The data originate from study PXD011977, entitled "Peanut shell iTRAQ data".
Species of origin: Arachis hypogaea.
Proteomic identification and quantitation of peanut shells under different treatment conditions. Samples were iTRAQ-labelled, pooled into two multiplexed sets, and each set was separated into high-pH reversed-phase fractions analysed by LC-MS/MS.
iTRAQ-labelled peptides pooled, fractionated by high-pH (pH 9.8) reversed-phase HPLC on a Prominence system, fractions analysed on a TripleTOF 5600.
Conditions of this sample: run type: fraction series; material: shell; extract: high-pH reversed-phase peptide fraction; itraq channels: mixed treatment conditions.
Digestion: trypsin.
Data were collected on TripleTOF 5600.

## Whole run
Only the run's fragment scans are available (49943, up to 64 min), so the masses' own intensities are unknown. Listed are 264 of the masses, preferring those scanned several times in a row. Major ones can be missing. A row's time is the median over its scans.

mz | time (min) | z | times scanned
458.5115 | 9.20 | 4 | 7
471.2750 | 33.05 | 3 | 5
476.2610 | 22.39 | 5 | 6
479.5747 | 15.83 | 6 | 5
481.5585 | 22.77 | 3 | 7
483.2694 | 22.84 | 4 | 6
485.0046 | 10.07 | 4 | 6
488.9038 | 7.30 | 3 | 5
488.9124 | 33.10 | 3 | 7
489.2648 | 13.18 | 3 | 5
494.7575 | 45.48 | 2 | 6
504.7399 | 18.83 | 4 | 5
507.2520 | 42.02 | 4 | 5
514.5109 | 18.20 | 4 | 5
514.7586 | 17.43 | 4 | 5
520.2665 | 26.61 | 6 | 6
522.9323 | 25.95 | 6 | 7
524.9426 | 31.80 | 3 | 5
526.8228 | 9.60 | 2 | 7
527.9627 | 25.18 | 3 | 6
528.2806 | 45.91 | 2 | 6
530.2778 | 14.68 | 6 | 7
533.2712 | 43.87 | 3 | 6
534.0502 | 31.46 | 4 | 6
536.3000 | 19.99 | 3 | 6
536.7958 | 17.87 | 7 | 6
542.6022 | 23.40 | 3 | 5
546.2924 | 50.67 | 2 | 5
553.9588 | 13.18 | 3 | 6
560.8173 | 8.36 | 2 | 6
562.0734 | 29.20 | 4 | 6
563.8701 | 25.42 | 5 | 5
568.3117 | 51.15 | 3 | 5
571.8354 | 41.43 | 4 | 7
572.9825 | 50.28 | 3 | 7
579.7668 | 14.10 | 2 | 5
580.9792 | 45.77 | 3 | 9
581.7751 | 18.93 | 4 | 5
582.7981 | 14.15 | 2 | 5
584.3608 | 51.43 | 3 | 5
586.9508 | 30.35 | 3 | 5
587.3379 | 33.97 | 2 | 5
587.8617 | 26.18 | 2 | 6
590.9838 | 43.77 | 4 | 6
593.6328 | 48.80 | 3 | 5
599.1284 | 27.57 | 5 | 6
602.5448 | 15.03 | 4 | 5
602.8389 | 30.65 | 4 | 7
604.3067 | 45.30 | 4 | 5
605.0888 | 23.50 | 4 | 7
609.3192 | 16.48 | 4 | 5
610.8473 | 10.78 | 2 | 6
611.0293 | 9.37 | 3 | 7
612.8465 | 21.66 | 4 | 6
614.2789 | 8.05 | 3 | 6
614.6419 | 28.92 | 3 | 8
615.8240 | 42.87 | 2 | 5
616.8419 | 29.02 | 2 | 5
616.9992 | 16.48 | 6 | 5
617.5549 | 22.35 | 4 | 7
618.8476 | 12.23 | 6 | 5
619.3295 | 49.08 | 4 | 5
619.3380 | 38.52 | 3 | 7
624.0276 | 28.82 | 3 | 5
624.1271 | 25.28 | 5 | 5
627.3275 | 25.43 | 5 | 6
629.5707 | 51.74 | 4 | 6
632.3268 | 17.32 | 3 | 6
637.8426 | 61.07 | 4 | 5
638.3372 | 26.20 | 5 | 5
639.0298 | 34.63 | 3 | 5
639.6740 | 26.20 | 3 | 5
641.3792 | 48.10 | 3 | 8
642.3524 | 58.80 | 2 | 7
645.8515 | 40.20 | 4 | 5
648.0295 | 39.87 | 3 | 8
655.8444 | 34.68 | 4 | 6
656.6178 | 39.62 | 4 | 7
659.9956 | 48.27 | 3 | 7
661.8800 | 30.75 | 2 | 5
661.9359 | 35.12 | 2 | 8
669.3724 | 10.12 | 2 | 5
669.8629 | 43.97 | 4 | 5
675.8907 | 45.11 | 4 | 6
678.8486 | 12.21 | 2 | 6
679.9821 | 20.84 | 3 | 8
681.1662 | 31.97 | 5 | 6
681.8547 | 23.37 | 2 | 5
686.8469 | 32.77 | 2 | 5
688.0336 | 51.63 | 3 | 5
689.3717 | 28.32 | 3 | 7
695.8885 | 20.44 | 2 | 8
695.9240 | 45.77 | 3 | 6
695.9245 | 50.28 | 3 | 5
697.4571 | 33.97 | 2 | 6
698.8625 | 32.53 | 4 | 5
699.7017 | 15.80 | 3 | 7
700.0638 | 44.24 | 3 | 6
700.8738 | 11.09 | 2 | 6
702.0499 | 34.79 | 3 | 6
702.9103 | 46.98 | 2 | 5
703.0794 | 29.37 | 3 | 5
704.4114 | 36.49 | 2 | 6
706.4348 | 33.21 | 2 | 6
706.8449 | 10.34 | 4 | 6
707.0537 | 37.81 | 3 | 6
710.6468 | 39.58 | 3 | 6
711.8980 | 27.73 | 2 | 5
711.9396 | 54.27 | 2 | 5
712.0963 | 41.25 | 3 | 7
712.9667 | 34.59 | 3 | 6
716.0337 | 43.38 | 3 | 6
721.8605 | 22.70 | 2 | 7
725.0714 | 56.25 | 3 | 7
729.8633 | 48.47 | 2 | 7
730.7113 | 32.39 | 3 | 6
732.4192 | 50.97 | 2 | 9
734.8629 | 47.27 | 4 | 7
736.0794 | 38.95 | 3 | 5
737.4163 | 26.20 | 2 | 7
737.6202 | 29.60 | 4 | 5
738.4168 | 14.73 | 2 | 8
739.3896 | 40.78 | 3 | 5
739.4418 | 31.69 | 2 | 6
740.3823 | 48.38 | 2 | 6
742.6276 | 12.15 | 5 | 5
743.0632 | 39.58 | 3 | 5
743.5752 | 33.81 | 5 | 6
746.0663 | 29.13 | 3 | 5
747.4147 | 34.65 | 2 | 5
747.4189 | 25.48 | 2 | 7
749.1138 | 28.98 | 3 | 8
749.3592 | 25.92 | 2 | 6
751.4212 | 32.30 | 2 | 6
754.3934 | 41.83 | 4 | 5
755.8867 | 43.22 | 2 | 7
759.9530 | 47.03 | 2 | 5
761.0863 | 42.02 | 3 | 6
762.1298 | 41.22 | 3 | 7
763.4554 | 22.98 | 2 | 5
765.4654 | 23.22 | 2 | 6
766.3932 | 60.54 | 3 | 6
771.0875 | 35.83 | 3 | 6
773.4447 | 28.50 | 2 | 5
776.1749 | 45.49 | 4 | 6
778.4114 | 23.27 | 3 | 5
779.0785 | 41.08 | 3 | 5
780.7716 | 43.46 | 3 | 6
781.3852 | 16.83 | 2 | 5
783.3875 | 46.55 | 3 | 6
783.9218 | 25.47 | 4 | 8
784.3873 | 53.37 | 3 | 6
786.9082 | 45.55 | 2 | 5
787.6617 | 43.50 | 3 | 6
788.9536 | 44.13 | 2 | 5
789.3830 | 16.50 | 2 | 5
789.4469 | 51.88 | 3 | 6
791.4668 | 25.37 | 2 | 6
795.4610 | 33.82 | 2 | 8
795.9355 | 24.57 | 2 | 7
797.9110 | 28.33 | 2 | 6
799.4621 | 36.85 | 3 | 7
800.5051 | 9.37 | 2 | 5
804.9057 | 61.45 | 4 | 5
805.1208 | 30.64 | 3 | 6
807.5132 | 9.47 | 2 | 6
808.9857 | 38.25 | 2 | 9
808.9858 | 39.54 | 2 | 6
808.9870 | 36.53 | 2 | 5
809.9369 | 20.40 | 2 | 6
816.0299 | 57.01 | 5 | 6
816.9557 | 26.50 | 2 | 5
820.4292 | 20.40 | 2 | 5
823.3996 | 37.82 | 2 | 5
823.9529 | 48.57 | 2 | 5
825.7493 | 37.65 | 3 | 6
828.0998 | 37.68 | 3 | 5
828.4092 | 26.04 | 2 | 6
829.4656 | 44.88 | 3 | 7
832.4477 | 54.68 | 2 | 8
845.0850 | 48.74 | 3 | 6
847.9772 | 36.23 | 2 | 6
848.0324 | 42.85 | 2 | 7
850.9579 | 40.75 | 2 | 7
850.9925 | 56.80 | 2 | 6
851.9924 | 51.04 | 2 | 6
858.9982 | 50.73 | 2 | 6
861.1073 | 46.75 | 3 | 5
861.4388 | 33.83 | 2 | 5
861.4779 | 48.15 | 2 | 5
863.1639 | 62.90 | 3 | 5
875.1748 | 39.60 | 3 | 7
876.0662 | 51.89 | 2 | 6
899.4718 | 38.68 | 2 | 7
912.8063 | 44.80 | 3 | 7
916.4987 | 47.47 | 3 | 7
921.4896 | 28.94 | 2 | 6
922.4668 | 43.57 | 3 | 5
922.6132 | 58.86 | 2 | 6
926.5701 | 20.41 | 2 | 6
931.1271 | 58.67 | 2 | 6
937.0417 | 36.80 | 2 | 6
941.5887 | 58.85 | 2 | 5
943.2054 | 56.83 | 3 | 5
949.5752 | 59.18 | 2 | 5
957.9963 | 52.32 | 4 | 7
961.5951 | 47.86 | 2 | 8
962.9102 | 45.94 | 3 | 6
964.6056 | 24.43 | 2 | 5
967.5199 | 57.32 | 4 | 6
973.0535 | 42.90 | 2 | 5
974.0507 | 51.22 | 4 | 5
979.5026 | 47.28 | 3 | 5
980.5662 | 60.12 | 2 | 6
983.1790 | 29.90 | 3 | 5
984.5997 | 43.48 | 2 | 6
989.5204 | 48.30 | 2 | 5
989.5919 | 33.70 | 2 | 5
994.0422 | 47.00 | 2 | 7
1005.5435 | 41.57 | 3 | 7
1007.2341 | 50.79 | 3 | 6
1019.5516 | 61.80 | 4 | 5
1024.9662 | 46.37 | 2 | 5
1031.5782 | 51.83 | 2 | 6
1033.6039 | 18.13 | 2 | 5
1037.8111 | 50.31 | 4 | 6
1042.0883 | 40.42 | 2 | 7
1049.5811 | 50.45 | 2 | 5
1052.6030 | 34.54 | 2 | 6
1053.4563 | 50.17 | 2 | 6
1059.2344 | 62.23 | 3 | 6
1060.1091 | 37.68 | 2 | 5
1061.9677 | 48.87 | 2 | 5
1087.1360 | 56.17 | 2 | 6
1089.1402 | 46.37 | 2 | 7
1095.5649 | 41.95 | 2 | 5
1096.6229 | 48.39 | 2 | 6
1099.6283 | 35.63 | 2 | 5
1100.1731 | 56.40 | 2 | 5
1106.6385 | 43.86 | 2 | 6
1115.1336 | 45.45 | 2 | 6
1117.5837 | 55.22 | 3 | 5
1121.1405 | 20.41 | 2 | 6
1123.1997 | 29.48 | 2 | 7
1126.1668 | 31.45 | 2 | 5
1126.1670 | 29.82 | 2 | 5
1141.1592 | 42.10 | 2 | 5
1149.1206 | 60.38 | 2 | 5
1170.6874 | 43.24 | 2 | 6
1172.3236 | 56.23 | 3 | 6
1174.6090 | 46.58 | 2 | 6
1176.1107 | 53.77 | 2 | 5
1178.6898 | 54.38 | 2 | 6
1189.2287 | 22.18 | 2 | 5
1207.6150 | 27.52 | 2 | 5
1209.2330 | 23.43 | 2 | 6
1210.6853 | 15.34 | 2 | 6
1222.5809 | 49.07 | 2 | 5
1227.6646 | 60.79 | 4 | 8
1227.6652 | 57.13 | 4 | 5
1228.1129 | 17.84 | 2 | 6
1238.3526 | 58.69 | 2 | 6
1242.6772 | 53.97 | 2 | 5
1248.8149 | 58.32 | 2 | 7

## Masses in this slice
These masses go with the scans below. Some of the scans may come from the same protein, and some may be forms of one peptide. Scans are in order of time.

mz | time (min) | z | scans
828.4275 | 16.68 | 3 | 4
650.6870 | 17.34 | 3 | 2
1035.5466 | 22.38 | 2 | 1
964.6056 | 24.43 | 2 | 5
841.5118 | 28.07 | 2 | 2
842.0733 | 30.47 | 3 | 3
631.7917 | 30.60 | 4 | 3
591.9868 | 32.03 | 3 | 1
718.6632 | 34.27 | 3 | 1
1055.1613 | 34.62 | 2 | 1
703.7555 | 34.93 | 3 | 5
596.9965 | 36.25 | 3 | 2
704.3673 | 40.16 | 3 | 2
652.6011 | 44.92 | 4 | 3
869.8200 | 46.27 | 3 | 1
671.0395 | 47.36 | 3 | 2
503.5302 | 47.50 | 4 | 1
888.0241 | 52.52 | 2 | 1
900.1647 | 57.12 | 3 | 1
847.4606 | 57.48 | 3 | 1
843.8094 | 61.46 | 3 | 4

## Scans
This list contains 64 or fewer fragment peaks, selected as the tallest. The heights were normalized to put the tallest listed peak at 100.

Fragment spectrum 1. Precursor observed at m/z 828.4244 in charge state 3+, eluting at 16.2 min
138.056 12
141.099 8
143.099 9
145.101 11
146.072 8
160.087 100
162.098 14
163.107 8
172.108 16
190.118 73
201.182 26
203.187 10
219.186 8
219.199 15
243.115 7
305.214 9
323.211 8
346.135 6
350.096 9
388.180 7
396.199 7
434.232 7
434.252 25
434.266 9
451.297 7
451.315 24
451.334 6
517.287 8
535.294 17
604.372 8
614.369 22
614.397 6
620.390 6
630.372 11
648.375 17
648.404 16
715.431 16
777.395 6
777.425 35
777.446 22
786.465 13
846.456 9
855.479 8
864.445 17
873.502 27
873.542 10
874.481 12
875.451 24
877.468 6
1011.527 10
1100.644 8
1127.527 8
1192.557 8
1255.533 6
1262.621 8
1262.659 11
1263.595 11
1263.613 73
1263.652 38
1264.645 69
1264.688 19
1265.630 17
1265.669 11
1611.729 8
Suggested sequence: (+304.21)-ETIESM(+15.99)DEQNLSATYK(+304.21), probability 99%
Annotated peaks:
  451.315 y(1)
  614.369 y(2)
  715.431 y(3)
  786.465 y(4)
  873.502 y(5)
  1100.644 y(7)
  434.252 b(1)
  535.294 b(2)
  648.375 b(3)
  777.425 b(4)
  864.445 b(5)
  855.479 y(5)-H2O
  517.287 b(2)-H2O
  630.372 b(3)-H2O
  846.456 b(5)-H2O
  620.390 a(3)

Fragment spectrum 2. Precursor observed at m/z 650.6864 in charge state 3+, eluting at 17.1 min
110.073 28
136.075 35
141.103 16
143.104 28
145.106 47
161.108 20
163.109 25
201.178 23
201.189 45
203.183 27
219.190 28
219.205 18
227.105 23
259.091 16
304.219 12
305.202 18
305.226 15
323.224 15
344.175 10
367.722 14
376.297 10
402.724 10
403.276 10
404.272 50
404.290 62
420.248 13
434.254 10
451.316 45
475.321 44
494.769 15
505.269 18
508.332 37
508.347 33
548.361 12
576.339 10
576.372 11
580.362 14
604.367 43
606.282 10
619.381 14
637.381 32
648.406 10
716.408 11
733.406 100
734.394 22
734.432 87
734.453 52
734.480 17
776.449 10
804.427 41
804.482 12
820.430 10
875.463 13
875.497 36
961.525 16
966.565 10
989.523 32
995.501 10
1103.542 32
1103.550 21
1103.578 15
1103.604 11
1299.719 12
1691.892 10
Suggested sequence: (+304.21)-VAEEAANNLPEGK(+304.21), probability 99%
Annotated peaks:
  451.316 y(1)
  508.347 y(2)
  637.381 y(3)
  734.432 y(4)
  367.722 y(4)++
  475.321 b(2)
  604.367 b(3)
  733.406 b(4)
  804.427 b(5)
  875.463 b(6)
  989.523 b(7)
  1103.550 b(8)
  619.381 y(3)-H2O
  576.372 a(3)
  776.449 a(5)
  961.525 a(7)

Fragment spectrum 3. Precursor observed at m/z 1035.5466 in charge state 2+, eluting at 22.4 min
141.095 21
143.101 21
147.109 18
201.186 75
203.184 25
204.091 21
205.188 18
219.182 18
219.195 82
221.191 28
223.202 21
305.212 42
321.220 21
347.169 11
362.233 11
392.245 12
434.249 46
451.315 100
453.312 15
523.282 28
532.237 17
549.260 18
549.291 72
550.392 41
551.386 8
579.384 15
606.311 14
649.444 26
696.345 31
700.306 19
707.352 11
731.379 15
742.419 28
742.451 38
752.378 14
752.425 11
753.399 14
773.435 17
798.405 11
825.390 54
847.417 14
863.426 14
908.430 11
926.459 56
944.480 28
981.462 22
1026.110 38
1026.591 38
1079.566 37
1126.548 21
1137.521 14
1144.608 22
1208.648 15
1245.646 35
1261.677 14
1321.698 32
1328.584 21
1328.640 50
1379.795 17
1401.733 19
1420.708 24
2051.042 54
Suggested sequence: (+304.21)-EDFETSLSDYQK(+304.21), probability 99%
Annotated peaks:
  451.315 y(1)
  579.384 y(2)
  742.451 y(3)
  1144.608 y(7)
  1245.646 y(8)
  434.249 b(1)
  549.291 b(2)
  696.345 b(3)
  825.390 b(4)
  926.459 b(5)
  1126.548 b(7)
  1328.640 b(9)
  752.378 y(10)-H2O++
  908.430 b(5)-H2O
  305.212 intact tag

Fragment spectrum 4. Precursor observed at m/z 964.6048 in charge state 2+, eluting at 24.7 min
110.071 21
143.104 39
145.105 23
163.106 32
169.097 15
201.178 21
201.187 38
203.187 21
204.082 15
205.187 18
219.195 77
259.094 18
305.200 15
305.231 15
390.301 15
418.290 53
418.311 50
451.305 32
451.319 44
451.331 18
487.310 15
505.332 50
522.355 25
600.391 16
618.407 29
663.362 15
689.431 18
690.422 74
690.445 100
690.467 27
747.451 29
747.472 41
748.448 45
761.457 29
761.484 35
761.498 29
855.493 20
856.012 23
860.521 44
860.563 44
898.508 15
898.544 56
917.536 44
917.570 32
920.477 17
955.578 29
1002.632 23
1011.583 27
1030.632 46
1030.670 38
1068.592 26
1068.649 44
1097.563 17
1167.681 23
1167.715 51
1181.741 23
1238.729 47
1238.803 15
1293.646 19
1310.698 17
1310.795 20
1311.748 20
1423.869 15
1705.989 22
Suggested sequence: (+304.21)-LSIEIGIHAPAAK(+304.21), probability 99%
Annotated peaks:
  451.319 y(1)
  522.355 y(2)
  690.445 y(4)
  761.484 y(5)
  898.544 y(6)
  1068.649 y(8)
  1181.741 y(9)
  1310.795 y(10)
  1423.869 y(11)
  418.290 b(1)
  505.332 b(2)
  618.407 b(3)
  747.451 b(4)
  917.570 b(6)
  1030.632 b(7)
  1167.715 b(8)
  1238.729 b(9)
  487.310 b(2)-H2O
  600.391 b(3)-H2O
  390.301 a(1)
  955.578 prec-H2O++
  169.097 AP internal
  110.071 immonium H

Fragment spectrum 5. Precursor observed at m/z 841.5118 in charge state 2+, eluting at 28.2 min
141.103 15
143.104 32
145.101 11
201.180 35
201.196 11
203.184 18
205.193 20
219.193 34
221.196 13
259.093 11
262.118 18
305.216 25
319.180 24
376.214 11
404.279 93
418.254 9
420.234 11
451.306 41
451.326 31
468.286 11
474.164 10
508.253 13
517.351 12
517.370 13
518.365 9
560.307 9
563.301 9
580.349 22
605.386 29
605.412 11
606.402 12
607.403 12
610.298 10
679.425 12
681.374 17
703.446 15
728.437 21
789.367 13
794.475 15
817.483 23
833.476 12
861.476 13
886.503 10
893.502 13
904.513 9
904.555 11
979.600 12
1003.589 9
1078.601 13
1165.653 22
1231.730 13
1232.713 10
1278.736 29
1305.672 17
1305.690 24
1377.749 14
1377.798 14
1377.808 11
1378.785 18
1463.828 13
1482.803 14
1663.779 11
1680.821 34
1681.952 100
Suggested sequence: (+304.21)-VLWNSVVEK(+304.21), probability 99%
Annotated peaks:
  451.326 y(1)
  679.425 y(3)
  1165.653 y(7)
  1278.736 y(8)
  404.279 b(1)
  517.370 b(2)
  703.446 b(3)
  817.483 b(4)
  904.513 b(5)
  1003.589 b(6)
  886.503 b(5)-H2O

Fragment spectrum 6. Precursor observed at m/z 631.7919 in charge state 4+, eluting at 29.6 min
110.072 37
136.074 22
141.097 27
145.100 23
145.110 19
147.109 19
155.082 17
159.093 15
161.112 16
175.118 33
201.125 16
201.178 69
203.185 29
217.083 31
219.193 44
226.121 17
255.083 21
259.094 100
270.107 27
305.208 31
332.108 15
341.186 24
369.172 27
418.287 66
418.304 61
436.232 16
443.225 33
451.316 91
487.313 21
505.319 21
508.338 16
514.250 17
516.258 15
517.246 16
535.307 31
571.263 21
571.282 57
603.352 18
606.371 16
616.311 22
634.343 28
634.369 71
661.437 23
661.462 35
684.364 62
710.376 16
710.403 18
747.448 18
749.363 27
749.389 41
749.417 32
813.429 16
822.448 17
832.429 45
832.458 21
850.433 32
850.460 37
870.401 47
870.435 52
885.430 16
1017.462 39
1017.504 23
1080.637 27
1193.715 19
Suggested sequence: (+304.21)-LSEDTVEADDQFGELGAHMR, probability 99%
Annotated peaks:
  175.118 y(1)
  443.225 y(3)
  514.250 y(4)
  571.282 y(5)
  684.364 y(6)
  870.435 y(8)
  1017.504 y(9)
  418.304 b(1)
  505.319 b(2)
  634.369 b(3)
  749.389 b(4)
  850.433 b(5)
  487.313 b(2)-H2O
  832.429 b(5)-H2O
  606.371 a(3)
  822.448 a(5)
  332.108 SED internal
  110.072 immonium H

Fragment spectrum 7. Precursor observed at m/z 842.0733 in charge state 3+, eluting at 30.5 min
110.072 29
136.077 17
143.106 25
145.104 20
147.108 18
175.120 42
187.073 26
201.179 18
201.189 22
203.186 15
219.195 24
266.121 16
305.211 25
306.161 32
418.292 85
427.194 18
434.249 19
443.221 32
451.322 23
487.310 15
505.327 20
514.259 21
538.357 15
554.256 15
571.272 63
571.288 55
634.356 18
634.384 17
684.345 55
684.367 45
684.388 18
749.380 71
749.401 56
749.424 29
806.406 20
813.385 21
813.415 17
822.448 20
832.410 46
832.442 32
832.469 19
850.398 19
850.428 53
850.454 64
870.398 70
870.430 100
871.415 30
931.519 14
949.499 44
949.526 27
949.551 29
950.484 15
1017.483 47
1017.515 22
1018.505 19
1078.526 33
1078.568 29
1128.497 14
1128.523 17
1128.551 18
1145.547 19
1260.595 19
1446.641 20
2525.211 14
Same neutral mass as scan 6, at another charge. Recurring here: that scan's b(4), y(1), y(3), y(4), y(5), y(6), y(8) and y(9).
Suggested sequence: (+304.21)-LSEDTVEADDQFGELGAHMR, probability 99%
Annotated peaks:
  175.120 y(1)
  306.161 y(2)
  443.221 y(3)
  514.259 y(4)
  571.272 y(5)
  684.367 y(6)
  813.415 y(7)
  870.430 y(8)
  1017.483 y(9)
  1145.547 y(10)
  1260.595 y(11)
  1446.641 y(13)
  418.292 b(1)
  505.327 b(2)
  634.384 b(3)
  749.401 b(4)
  850.454 b(5)
  949.526 b(6)
  1078.568 b(7)
  554.256 y(5)-NH3
  1128.523 y(10)-NH3
  487.310 b(2)-H2O
  832.442 b(5)-H2O
  931.519 b(6)-H2O
  187.073 AD internal
  110.072 immonium H

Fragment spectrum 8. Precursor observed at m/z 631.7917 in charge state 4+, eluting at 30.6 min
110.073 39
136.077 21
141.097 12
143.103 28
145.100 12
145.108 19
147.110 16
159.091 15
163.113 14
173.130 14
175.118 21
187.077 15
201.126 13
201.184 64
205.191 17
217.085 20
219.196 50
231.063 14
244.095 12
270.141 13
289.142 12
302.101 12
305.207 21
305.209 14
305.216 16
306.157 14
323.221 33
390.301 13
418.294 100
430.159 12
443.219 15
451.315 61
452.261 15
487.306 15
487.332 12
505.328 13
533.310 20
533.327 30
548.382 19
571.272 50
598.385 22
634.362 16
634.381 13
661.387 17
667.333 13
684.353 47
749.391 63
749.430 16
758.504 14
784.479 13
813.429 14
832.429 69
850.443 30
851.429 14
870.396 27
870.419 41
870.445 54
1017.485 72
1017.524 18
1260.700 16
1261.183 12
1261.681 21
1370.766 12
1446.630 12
The same precursor as scan 6. Shared peaks include that scan's b(4), b(5), y(1), y(3), y(5), y(6), y(8) and y(9).
Suggested sequence: (+304.21)-LSEDTVEADDQFGELGAHMR, probability 99%
Annotated peaks:
  175.118 y(1)
  306.157 y(2)
  443.219 y(3)
  571.272 y(5)
  684.353 y(6)
  870.419 y(8)
  1017.485 y(9)
  1446.630 y(13)
  418.294 b(1)
  505.328 b(2)
  634.362 b(3)
  749.391 b(4)
  850.443 b(5)
  667.333 y(6)-NH3
  832.429 b(5)-H2O
  390.301 a(1)
  110.073 immonium H
  305.209 intact tag

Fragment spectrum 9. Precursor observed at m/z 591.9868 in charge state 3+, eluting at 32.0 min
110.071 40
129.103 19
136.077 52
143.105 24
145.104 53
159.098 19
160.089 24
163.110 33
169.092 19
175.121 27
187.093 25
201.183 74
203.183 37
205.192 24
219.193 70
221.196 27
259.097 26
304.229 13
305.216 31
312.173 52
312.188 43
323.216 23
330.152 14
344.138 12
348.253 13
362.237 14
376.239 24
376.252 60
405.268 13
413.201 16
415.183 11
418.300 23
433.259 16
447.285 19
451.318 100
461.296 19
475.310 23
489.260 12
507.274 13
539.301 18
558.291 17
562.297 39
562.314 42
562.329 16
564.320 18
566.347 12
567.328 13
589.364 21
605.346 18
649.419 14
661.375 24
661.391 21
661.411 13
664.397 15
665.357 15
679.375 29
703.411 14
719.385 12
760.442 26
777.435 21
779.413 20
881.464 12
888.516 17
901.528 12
Suggested sequence: (+304.21)-AADVVQLSIFNHR, probability 65%
Annotated peaks:
  175.121 y(1)
  312.173 y(2)
  376.252 b(1)
  447.285 b(2)
  562.314 b(3)
  661.375 b(4)
  760.442 b(5)
  888.516 b(6)
  348.253 a(1)
  110.071 immonium H

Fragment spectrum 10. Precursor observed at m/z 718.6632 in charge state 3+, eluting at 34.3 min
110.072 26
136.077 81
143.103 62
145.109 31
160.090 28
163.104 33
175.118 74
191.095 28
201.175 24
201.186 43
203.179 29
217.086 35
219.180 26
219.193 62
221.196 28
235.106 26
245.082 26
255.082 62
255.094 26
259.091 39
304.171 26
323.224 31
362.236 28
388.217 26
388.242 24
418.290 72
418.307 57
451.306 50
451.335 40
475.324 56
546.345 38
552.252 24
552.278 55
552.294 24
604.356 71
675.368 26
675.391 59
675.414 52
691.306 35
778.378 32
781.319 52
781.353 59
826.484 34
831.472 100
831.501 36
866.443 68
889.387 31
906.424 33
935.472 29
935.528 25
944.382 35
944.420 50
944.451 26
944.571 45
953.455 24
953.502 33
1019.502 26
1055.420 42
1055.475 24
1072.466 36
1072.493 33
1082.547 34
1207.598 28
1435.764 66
Suggested sequence: (+304.21)-LGEDFSEQYNDFTER, probability 99%
Annotated peaks:
  175.118 y(1)
  552.278 y(4)
  781.353 y(6)
  944.420 y(7)
  1072.466 y(8)
  418.290 b(1)
  475.324 b(2)
  604.356 b(3)
  866.443 b(5)
  953.502 b(6)
  1082.547 b(7)
  935.472 b(6)-H2O
  136.077 immonium Y

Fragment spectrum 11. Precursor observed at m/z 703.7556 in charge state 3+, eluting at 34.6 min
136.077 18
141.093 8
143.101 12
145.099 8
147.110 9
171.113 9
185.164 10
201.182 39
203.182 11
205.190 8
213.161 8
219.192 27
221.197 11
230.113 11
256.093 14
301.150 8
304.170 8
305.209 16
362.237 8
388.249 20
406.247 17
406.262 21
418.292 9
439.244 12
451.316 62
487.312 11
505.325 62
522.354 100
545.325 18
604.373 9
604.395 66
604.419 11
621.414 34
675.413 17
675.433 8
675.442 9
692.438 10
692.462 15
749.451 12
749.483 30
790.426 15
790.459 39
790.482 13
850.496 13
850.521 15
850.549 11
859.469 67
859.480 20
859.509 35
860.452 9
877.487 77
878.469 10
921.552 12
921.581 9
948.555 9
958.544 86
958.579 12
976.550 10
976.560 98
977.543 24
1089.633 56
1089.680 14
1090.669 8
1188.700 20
Suggested sequence: (+304.21)-TVVADSVIVATGAVAK(+304.21), probability 99%
Annotated peaks:
  451.316 y(1)
  522.354 y(2)
  621.414 y(3)
  692.462 y(4)
  749.483 y(5)
  850.521 y(6)
  921.581 y(7)
  406.262 b(1)
  505.325 b(2)
  604.395 b(3)
  675.433 b(4)
  790.459 b(5)
  877.487 b(6)
  976.560 b(7)
  1089.633 b(8)
  1188.700 b(9)
  487.312 b(2)-H2O
  859.480 b(6)-H2O
  958.544 b(7)-H2O
  171.113 VA internal
  185.164 VI-CO internal
  213.161 VI internal
  230.113 ATG internal
  301.150 ATGA internal
  305.209 intact tag

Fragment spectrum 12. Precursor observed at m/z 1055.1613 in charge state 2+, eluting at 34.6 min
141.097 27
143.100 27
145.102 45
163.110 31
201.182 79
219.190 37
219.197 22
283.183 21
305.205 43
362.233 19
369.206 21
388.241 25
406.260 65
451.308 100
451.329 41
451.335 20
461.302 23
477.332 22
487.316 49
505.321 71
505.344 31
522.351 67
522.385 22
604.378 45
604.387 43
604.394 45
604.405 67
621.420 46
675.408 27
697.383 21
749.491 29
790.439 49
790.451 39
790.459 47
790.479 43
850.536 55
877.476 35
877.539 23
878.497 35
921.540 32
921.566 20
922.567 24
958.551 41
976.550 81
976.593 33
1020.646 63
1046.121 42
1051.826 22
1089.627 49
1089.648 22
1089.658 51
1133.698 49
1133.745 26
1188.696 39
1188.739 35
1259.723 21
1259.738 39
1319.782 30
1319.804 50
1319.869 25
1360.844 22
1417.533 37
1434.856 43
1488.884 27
The same neutral mass as scan 11, at another charge and at about the same time. Shared peaks include scan 11's b(7), b(8), b(9), y(2), y(3), y(5), y(6) and y(7).
Suggested sequence: (+304.21)-TVVADSVIVATGAVAK(+304.21), probability 99%
Annotated peaks:
  522.351 y(2)
  621.420 y(3)
  749.491 y(5)
  850.536 y(6)
  921.566 y(7)
  1020.646 y(8)
  1133.698 y(9)
  1319.804 y(11)
  1434.856 y(12)
  406.260 b(1)
  505.321 b(2)
  604.394 b(3)
  790.459 b(5)
  976.550 b(7)
  1089.648 b(8)
  1188.696 b(9)
  1259.738 b(10)
  1488.884 b(13)
  487.316 b(2)-H2O
  958.551 b(7)-H2O
  477.332 a(2)
  1046.121 prec-H2O++

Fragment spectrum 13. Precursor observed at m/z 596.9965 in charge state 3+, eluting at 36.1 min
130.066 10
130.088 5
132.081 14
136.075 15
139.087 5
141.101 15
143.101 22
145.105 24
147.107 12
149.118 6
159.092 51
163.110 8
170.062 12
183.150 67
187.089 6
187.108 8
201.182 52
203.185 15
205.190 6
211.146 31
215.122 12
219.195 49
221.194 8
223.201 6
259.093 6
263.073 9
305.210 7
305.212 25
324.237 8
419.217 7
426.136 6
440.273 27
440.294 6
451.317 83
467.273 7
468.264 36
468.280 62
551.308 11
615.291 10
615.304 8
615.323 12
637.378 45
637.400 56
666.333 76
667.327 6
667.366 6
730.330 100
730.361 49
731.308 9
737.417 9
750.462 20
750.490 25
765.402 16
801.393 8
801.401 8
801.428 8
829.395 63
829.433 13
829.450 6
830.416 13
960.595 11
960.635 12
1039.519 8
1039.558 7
Suggested sequence: (+304.21)-YM(+15.99)DVPILWK(+304.21), probability 99%
Annotated peaks:
  451.317 y(1)
  637.400 y(2)
  750.490 y(3)
  960.635 y(5)
  468.280 b(1)
  615.304 b(2)
  730.330 b(3)
  829.395 b(4)
  1039.558 b(6)
  440.273 a(1)
  136.075 immonium Y
  159.092 immonium W
  305.212 intact tag

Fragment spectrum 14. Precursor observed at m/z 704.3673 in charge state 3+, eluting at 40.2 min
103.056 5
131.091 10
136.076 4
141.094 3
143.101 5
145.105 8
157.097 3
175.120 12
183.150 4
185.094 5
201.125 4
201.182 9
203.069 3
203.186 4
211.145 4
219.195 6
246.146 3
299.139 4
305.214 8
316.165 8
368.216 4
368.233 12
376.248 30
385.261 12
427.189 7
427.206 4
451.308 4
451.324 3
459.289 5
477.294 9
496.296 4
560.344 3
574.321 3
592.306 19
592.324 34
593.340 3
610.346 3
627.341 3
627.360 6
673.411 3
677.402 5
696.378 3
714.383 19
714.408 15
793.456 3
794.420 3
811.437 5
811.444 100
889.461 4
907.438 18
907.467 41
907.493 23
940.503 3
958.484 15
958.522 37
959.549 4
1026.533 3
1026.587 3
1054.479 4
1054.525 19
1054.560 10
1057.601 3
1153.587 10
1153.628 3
Suggested sequence: (+304.21)-ATN(+0.98)ISDFVFPSNQPLR, probability 99%
Annotated peaks:
  175.120 y(1)
  385.261 y(3)
  627.360 y(5)
  714.383 y(6)
  811.444 y(7)
  958.522 y(8)
  376.248 b(1)
  477.294 b(2)
  592.324 b(3)
  907.467 b(6)
  1054.525 b(7)
  1153.587 b(8)
  368.233 y(3)-NH3
  496.296 y(4)-NH3
  696.378 y(6)-H2O
  794.420 y(7)-NH3
  940.503 y(8)-H2O
  459.289 b(2)-H2O
  574.321 b(3)-H2O
  889.461 b(6)-H2O
  157.097 PS-CO internal
  183.150 PL-CO internal
  185.094 PS internal
  201.125 IS internal
  211.145 PL internal
  305.214 intact tag

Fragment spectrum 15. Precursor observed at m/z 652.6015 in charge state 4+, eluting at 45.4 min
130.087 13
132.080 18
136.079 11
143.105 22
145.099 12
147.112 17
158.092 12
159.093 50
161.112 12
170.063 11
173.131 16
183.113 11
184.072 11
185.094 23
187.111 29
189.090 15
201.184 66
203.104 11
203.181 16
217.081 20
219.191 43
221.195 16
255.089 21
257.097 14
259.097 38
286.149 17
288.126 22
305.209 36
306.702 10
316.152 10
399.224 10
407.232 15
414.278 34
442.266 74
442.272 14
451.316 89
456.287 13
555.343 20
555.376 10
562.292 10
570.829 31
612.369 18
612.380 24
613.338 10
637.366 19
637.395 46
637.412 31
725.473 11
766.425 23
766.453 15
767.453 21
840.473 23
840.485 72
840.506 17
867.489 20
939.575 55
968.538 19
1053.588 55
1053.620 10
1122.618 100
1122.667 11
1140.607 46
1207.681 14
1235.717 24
Suggested sequence: (+304.21)-HIGIDVNSIVSEATTEWK(+304.21), probability 99%
Annotated peaks:
  451.316 y(1)
  637.395 y(2)
  766.453 y(3)
  867.489 y(4)
  968.538 y(5)
  442.272 b(1)
  612.380 b(3)
  725.473 b(4)
  840.485 b(5)
  939.575 b(6)
  1053.588 b(7)
  570.829 b(8)++
  1122.618 b(8)-H2O
  1235.717 b(9)-H2O
  414.278 a(1)
  185.094 TT-H2O internal
  203.104 TT internal
  217.081 SE internal
  316.152 VSE internal
  399.224 IGID internal
  159.093 immonium W

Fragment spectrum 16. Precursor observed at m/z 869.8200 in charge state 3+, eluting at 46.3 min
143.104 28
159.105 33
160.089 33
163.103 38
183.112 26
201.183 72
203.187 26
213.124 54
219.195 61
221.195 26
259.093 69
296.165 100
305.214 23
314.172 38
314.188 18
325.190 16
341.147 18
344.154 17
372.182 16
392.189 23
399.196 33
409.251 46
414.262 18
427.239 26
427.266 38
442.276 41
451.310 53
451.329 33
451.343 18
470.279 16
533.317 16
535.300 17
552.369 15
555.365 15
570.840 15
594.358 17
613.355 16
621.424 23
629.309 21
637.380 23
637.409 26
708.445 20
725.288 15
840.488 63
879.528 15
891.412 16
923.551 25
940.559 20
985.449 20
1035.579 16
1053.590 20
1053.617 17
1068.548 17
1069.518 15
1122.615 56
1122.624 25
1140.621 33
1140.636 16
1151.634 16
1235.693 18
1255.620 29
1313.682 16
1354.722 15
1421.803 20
The same neutral mass as scan 15, in a different charge state. Recurring here: that scan's b(1), b(5), b(7), y(1) and y(2).
Suggested sequence: (+304.21)-HIGIDVNSIVSEATTEWK(+304.21), probability 99%
Annotated peaks:
  451.310 y(1)
  637.409 y(2)
  1354.722 y(9)
  442.276 b(1)
  555.365 b(2)
  840.488 b(5)
  470.279 b(6)++
  1053.590 b(7)
  1140.636 b(8)
  594.358 b(3)-H2O
  1035.579 b(7)-H2O
  1122.624 b(8)-H2O
  1235.693 b(9)-H2O
  1421.803 b(11)-H2O
  305.214 intact tag

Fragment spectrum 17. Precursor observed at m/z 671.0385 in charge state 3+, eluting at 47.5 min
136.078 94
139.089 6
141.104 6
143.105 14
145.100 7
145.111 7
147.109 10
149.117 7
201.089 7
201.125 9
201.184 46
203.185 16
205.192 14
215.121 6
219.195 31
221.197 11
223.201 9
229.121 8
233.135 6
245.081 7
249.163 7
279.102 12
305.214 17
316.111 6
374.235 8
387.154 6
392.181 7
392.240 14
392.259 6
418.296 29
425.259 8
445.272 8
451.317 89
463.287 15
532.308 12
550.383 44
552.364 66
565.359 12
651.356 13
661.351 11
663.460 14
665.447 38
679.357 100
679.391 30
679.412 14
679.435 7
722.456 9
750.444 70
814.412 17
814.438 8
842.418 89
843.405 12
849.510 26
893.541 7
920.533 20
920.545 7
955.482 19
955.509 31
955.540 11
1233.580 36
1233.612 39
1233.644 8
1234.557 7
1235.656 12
Suggested sequence: (+304.21)-SASEYLYDILTK(+304.21), probability 99%
Annotated peaks:
  451.317 y(1)
  552.364 y(2)
  665.447 y(3)
  392.240 b(1)
  463.287 b(2)
  679.357 b(4)
  842.418 b(5)
  955.509 b(6)
  1233.580 b(8)
  445.272 b(2)-H2O
  532.308 b(3)-H2O
  661.351 b(4)-H2O
  651.356 a(4)
  392.181 LYD internal
  136.078 immonium Y
  305.214 intact tag

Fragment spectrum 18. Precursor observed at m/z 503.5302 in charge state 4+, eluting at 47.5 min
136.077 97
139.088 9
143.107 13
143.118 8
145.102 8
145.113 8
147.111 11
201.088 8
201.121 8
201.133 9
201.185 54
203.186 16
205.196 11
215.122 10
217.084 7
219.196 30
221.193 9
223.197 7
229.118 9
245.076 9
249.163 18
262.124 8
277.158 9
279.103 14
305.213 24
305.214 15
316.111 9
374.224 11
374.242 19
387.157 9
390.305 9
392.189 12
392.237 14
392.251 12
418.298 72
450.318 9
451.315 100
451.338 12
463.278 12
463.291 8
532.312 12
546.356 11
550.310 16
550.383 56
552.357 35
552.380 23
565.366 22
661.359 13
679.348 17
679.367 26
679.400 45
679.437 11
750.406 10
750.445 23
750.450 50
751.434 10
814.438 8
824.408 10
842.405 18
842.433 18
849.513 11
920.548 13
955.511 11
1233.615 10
The same neutral mass as scan 17, in a different charge state and at about the same time. Recurring here: that scan's b(2), b(4), b(5), b(6), y(1) and y(2).
Suggested sequence: (+304.21)-SASEYLYDILTK(+304.21), probability 99%
Annotated peaks:
  451.315 y(1)
  552.357 y(2)
  392.251 b(1)
  463.278 b(2)
  550.310 b(3)
  679.348 b(4)
  842.433 b(5)
  955.511 b(6)
  1233.615 b(8)
  532.312 b(3)-H2O
  661.359 b(4)-H2O
  824.408 b(5)-H2O
  136.077 immonium Y
  305.213 intact tag

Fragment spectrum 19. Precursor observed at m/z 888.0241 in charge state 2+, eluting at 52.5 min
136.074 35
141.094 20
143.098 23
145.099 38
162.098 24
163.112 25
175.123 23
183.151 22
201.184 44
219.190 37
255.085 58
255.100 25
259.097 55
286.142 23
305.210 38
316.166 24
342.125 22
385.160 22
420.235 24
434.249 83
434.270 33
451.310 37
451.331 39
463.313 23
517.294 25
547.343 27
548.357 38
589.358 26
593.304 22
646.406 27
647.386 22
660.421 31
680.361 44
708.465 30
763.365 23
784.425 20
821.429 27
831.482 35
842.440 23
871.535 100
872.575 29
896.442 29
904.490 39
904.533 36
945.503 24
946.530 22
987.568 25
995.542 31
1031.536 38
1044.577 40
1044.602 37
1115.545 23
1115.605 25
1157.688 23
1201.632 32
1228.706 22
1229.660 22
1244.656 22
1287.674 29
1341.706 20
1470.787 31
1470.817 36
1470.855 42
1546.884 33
Suggested sequence: (+304.21)-ELLEDYPLLRPL, probability 99%
Annotated peaks:
  708.465 y(6)
  871.535 y(7)
  1115.605 y(9)
  1228.706 y(10)
  434.249 b(1)
  547.343 b(2)
  660.421 b(3)
  904.490 b(5)
  1546.884 b(10)
  136.074 immonium Y
  305.210 intact tag

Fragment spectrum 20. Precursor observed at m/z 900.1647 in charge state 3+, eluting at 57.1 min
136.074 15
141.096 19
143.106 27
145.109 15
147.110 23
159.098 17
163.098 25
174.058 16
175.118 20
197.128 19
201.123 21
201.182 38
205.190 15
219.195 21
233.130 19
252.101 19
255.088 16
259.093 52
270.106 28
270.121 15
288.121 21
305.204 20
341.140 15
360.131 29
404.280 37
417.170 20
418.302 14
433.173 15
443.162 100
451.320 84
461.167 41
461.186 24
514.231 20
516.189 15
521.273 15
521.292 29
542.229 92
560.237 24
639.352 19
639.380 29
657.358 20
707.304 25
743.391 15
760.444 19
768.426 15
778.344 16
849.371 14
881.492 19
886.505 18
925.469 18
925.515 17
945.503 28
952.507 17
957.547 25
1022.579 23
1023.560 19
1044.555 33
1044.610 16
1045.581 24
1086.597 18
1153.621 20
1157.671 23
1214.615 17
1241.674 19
Suggested sequence: (+304.21)-HSVN(+0.98)TIEQVDILSALADVALER, probability 40%
Annotated peaks:
  175.118 y(1)
  886.505 y(8)
  1044.555 y(10)
  1157.671 y(11)
  743.391 b(4)
  957.547 b(6)
  1214.615 b(8)
  657.358 b(9)++

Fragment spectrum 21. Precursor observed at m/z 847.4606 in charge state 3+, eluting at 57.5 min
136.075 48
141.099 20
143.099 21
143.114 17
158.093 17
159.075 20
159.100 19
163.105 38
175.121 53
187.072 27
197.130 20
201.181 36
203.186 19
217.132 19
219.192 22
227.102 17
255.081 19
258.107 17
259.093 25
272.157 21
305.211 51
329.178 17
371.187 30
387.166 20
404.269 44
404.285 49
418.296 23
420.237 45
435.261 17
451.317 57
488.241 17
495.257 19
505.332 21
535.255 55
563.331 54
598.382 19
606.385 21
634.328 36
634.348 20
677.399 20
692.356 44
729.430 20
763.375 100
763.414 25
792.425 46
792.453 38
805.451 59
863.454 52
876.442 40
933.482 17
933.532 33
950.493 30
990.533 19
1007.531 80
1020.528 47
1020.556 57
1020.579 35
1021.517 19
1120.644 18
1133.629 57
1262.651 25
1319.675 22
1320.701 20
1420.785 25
Suggested sequence: (+304.21)-VTTADASGLTGEISQLEQFIR, probability 99%
Annotated peaks:
  175.121 y(1)
  563.331 y(4)
  805.451 y(6)
  933.532 y(7)
  1020.556 y(8)
  1133.629 y(9)
  1262.651 y(10)
  1319.675 y(11)
  404.285 b(1)
  505.332 b(2)
  606.385 b(3)
  792.453 b(5)
  950.493 b(7)
  1007.531 b(8)
  158.093 y(1)-NH3
  305.211 intact tag

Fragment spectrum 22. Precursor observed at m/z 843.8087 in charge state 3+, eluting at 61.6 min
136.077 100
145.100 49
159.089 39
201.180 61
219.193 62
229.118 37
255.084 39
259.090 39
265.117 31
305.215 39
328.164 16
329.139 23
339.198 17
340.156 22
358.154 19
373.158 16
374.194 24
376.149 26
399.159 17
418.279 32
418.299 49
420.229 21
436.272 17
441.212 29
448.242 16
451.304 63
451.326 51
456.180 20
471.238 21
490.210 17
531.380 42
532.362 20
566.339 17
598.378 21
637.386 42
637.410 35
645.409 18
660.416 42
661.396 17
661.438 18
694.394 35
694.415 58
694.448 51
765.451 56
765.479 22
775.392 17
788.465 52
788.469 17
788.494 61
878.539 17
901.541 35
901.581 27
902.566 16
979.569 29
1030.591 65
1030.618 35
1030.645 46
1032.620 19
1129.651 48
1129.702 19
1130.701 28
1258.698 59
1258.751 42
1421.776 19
Suggested sequence: (+304.21)-LLEQLEVEYETLAGWK(+304.21), probability 75%
Annotated peaks:
  451.326 y(1)
  637.386 y(2)
  694.415 y(3)
  765.451 y(4)
  878.539 y(5)
  979.569 y(6)
  418.299 b(1)
  531.380 b(2)
  660.416 b(3)
  788.494 b(4)
  901.581 b(5)
  1030.618 b(6)
  1258.698 b(8)
  1421.776 b(9)
  339.198 y(3)-NH3++
  136.077 immonium Y
  159.089 immonium W

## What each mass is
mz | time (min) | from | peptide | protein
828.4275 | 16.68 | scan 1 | (+304.21)-ETIESM(+15.99)DEQNLSATYK(+304.21) | a variant or close relative of Bet v I/Major latex protein domain-containing protein (A0A444XZU4)
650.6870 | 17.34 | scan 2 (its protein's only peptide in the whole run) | (+304.21)-VAEEAANNLPEGK(+304.21) | Uncharacterized protein (A0A444Y998) (rests on one peptide)
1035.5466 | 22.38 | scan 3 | (+304.21)-EDFETSLSDYQK(+304.21) | Tetratricopeptide SHNi-TPR domain-containing protein (A0A444Z9Z4)
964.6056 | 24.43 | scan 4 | (+304.21)-LSIEIGIHAPAAK(+304.21) | Bet v I/Major latex protein domain-containing protein (A0A444XZU4)
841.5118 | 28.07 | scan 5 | (+304.21)-VLWNSVVEK(+304.21) | Thioredoxin reductase (A0A444WV29)
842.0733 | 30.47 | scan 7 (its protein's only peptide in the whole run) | (+304.21)-LSEDTVEADDQFGELGAHMR | DNA-directed RNA polymerase RpoA/D/Rpb3-type domain-containing protein (A0A444ZJ00) (rests on one peptide)
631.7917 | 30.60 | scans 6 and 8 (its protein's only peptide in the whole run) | (+304.21)-LSEDTVEADDQFGELGAHMR | DNA-directed RNA polymerase RpoA/D/Rpb3-type domain-containing protein (A0A444ZJ00) (rests on one peptide)
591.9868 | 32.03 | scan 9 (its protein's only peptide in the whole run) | (+304.21)-AADVVQLSIFNHR (uncertain) | 5-oxoprolinase (A0A444WYV4), if the peptide is right (rests on one peptide)
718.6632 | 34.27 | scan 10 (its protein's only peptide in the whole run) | (+304.21)-LGEDFSEQYNDFTER | Apoptosis inhibitor 5 (A0A445DQT5) (rests on one peptide)
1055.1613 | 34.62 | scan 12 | (+304.21)-TVVADSVIVATGAVAK(+304.21) | Thioredoxin reductase (A0A444WV29)
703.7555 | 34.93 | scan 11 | (+304.21)-TVVADSVIVATGAVAK(+304.21) | Thioredoxin reductase (A0A444WV29)
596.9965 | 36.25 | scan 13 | (+304.21)-YM(+15.99)DVPILWK(+304.21) | a variant or close relative of Tyrosinase copper-binding domain-containing protein (A0A444ZWV1)
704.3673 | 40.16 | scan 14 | (+304.21)-ATN(+0.98)ISDFVFPSNQPLR | Tyrosinase copper-binding domain-containing protein (A0A444ZWV1)
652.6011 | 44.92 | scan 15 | (+304.21)-HIGIDVNSIVSEATTEWK(+304.21) | Legume lectin domain-containing protein (A0A444XRU7)
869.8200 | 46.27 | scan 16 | (+304.21)-HIGIDVNSIVSEATTEWK(+304.21) | Legume lectin domain-containing protein (A0A444XRU7)
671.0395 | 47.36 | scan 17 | (+304.21)-SASEYLYDILTK(+304.21) | Signal recognition particle receptor subunit beta (A0A445CRQ0)
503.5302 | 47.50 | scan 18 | (+304.21)-SASEYLYDILTK(+304.21) | Signal recognition particle receptor subunit beta (A0A445CRQ0)
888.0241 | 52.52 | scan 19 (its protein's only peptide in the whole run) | (+304.21)-ELLEDYPLLRPL | Uncharacterized protein (A0A444YKE7) (rests on one peptide)
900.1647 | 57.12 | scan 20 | (+304.21)-HSVN(+0.98)TIEQVDILSALADVALER (only a guess) | Tetratricopeptide SHNi-TPR domain-containing protein (A0A444Z9Z4), if the peptide is right
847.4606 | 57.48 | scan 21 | (+304.21)-VTTADASGLTGEISQLEQFIR | Signal recognition particle receptor subunit beta (A0A445CRQ0)
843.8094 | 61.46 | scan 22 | (+304.21)-LLEQLEVEYETLAGWK(+304.21) (uncertain) | -

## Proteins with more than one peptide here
- Scans 1 and 4: 2 peptides of Bet v I/Major latex protein domain-containing protein (Ahy_B08g090263, A0A444XZU4) or of its close relatives.
- Scans 5, 11 and 12: 2 peptides of Thioredoxin reductase (Ahy_Scaffold1g107240, A0A444WV29). These scans cover residues 147-162 and 249-257 of its 370 residues.
- Scans 13 and 14: 2 peptides of Tyrosinase copper-binding domain-containing protein (Ahy_B03g063277, A0A444ZWV1) or of its close relatives.
- Scans 17, 18 and 21: 2 peptides of Signal recognition particle receptor subunit beta (Ahy_A06g028798, A0A445CRQ0). These scans cover residues 249-260 and 430-450 of its 455 residues.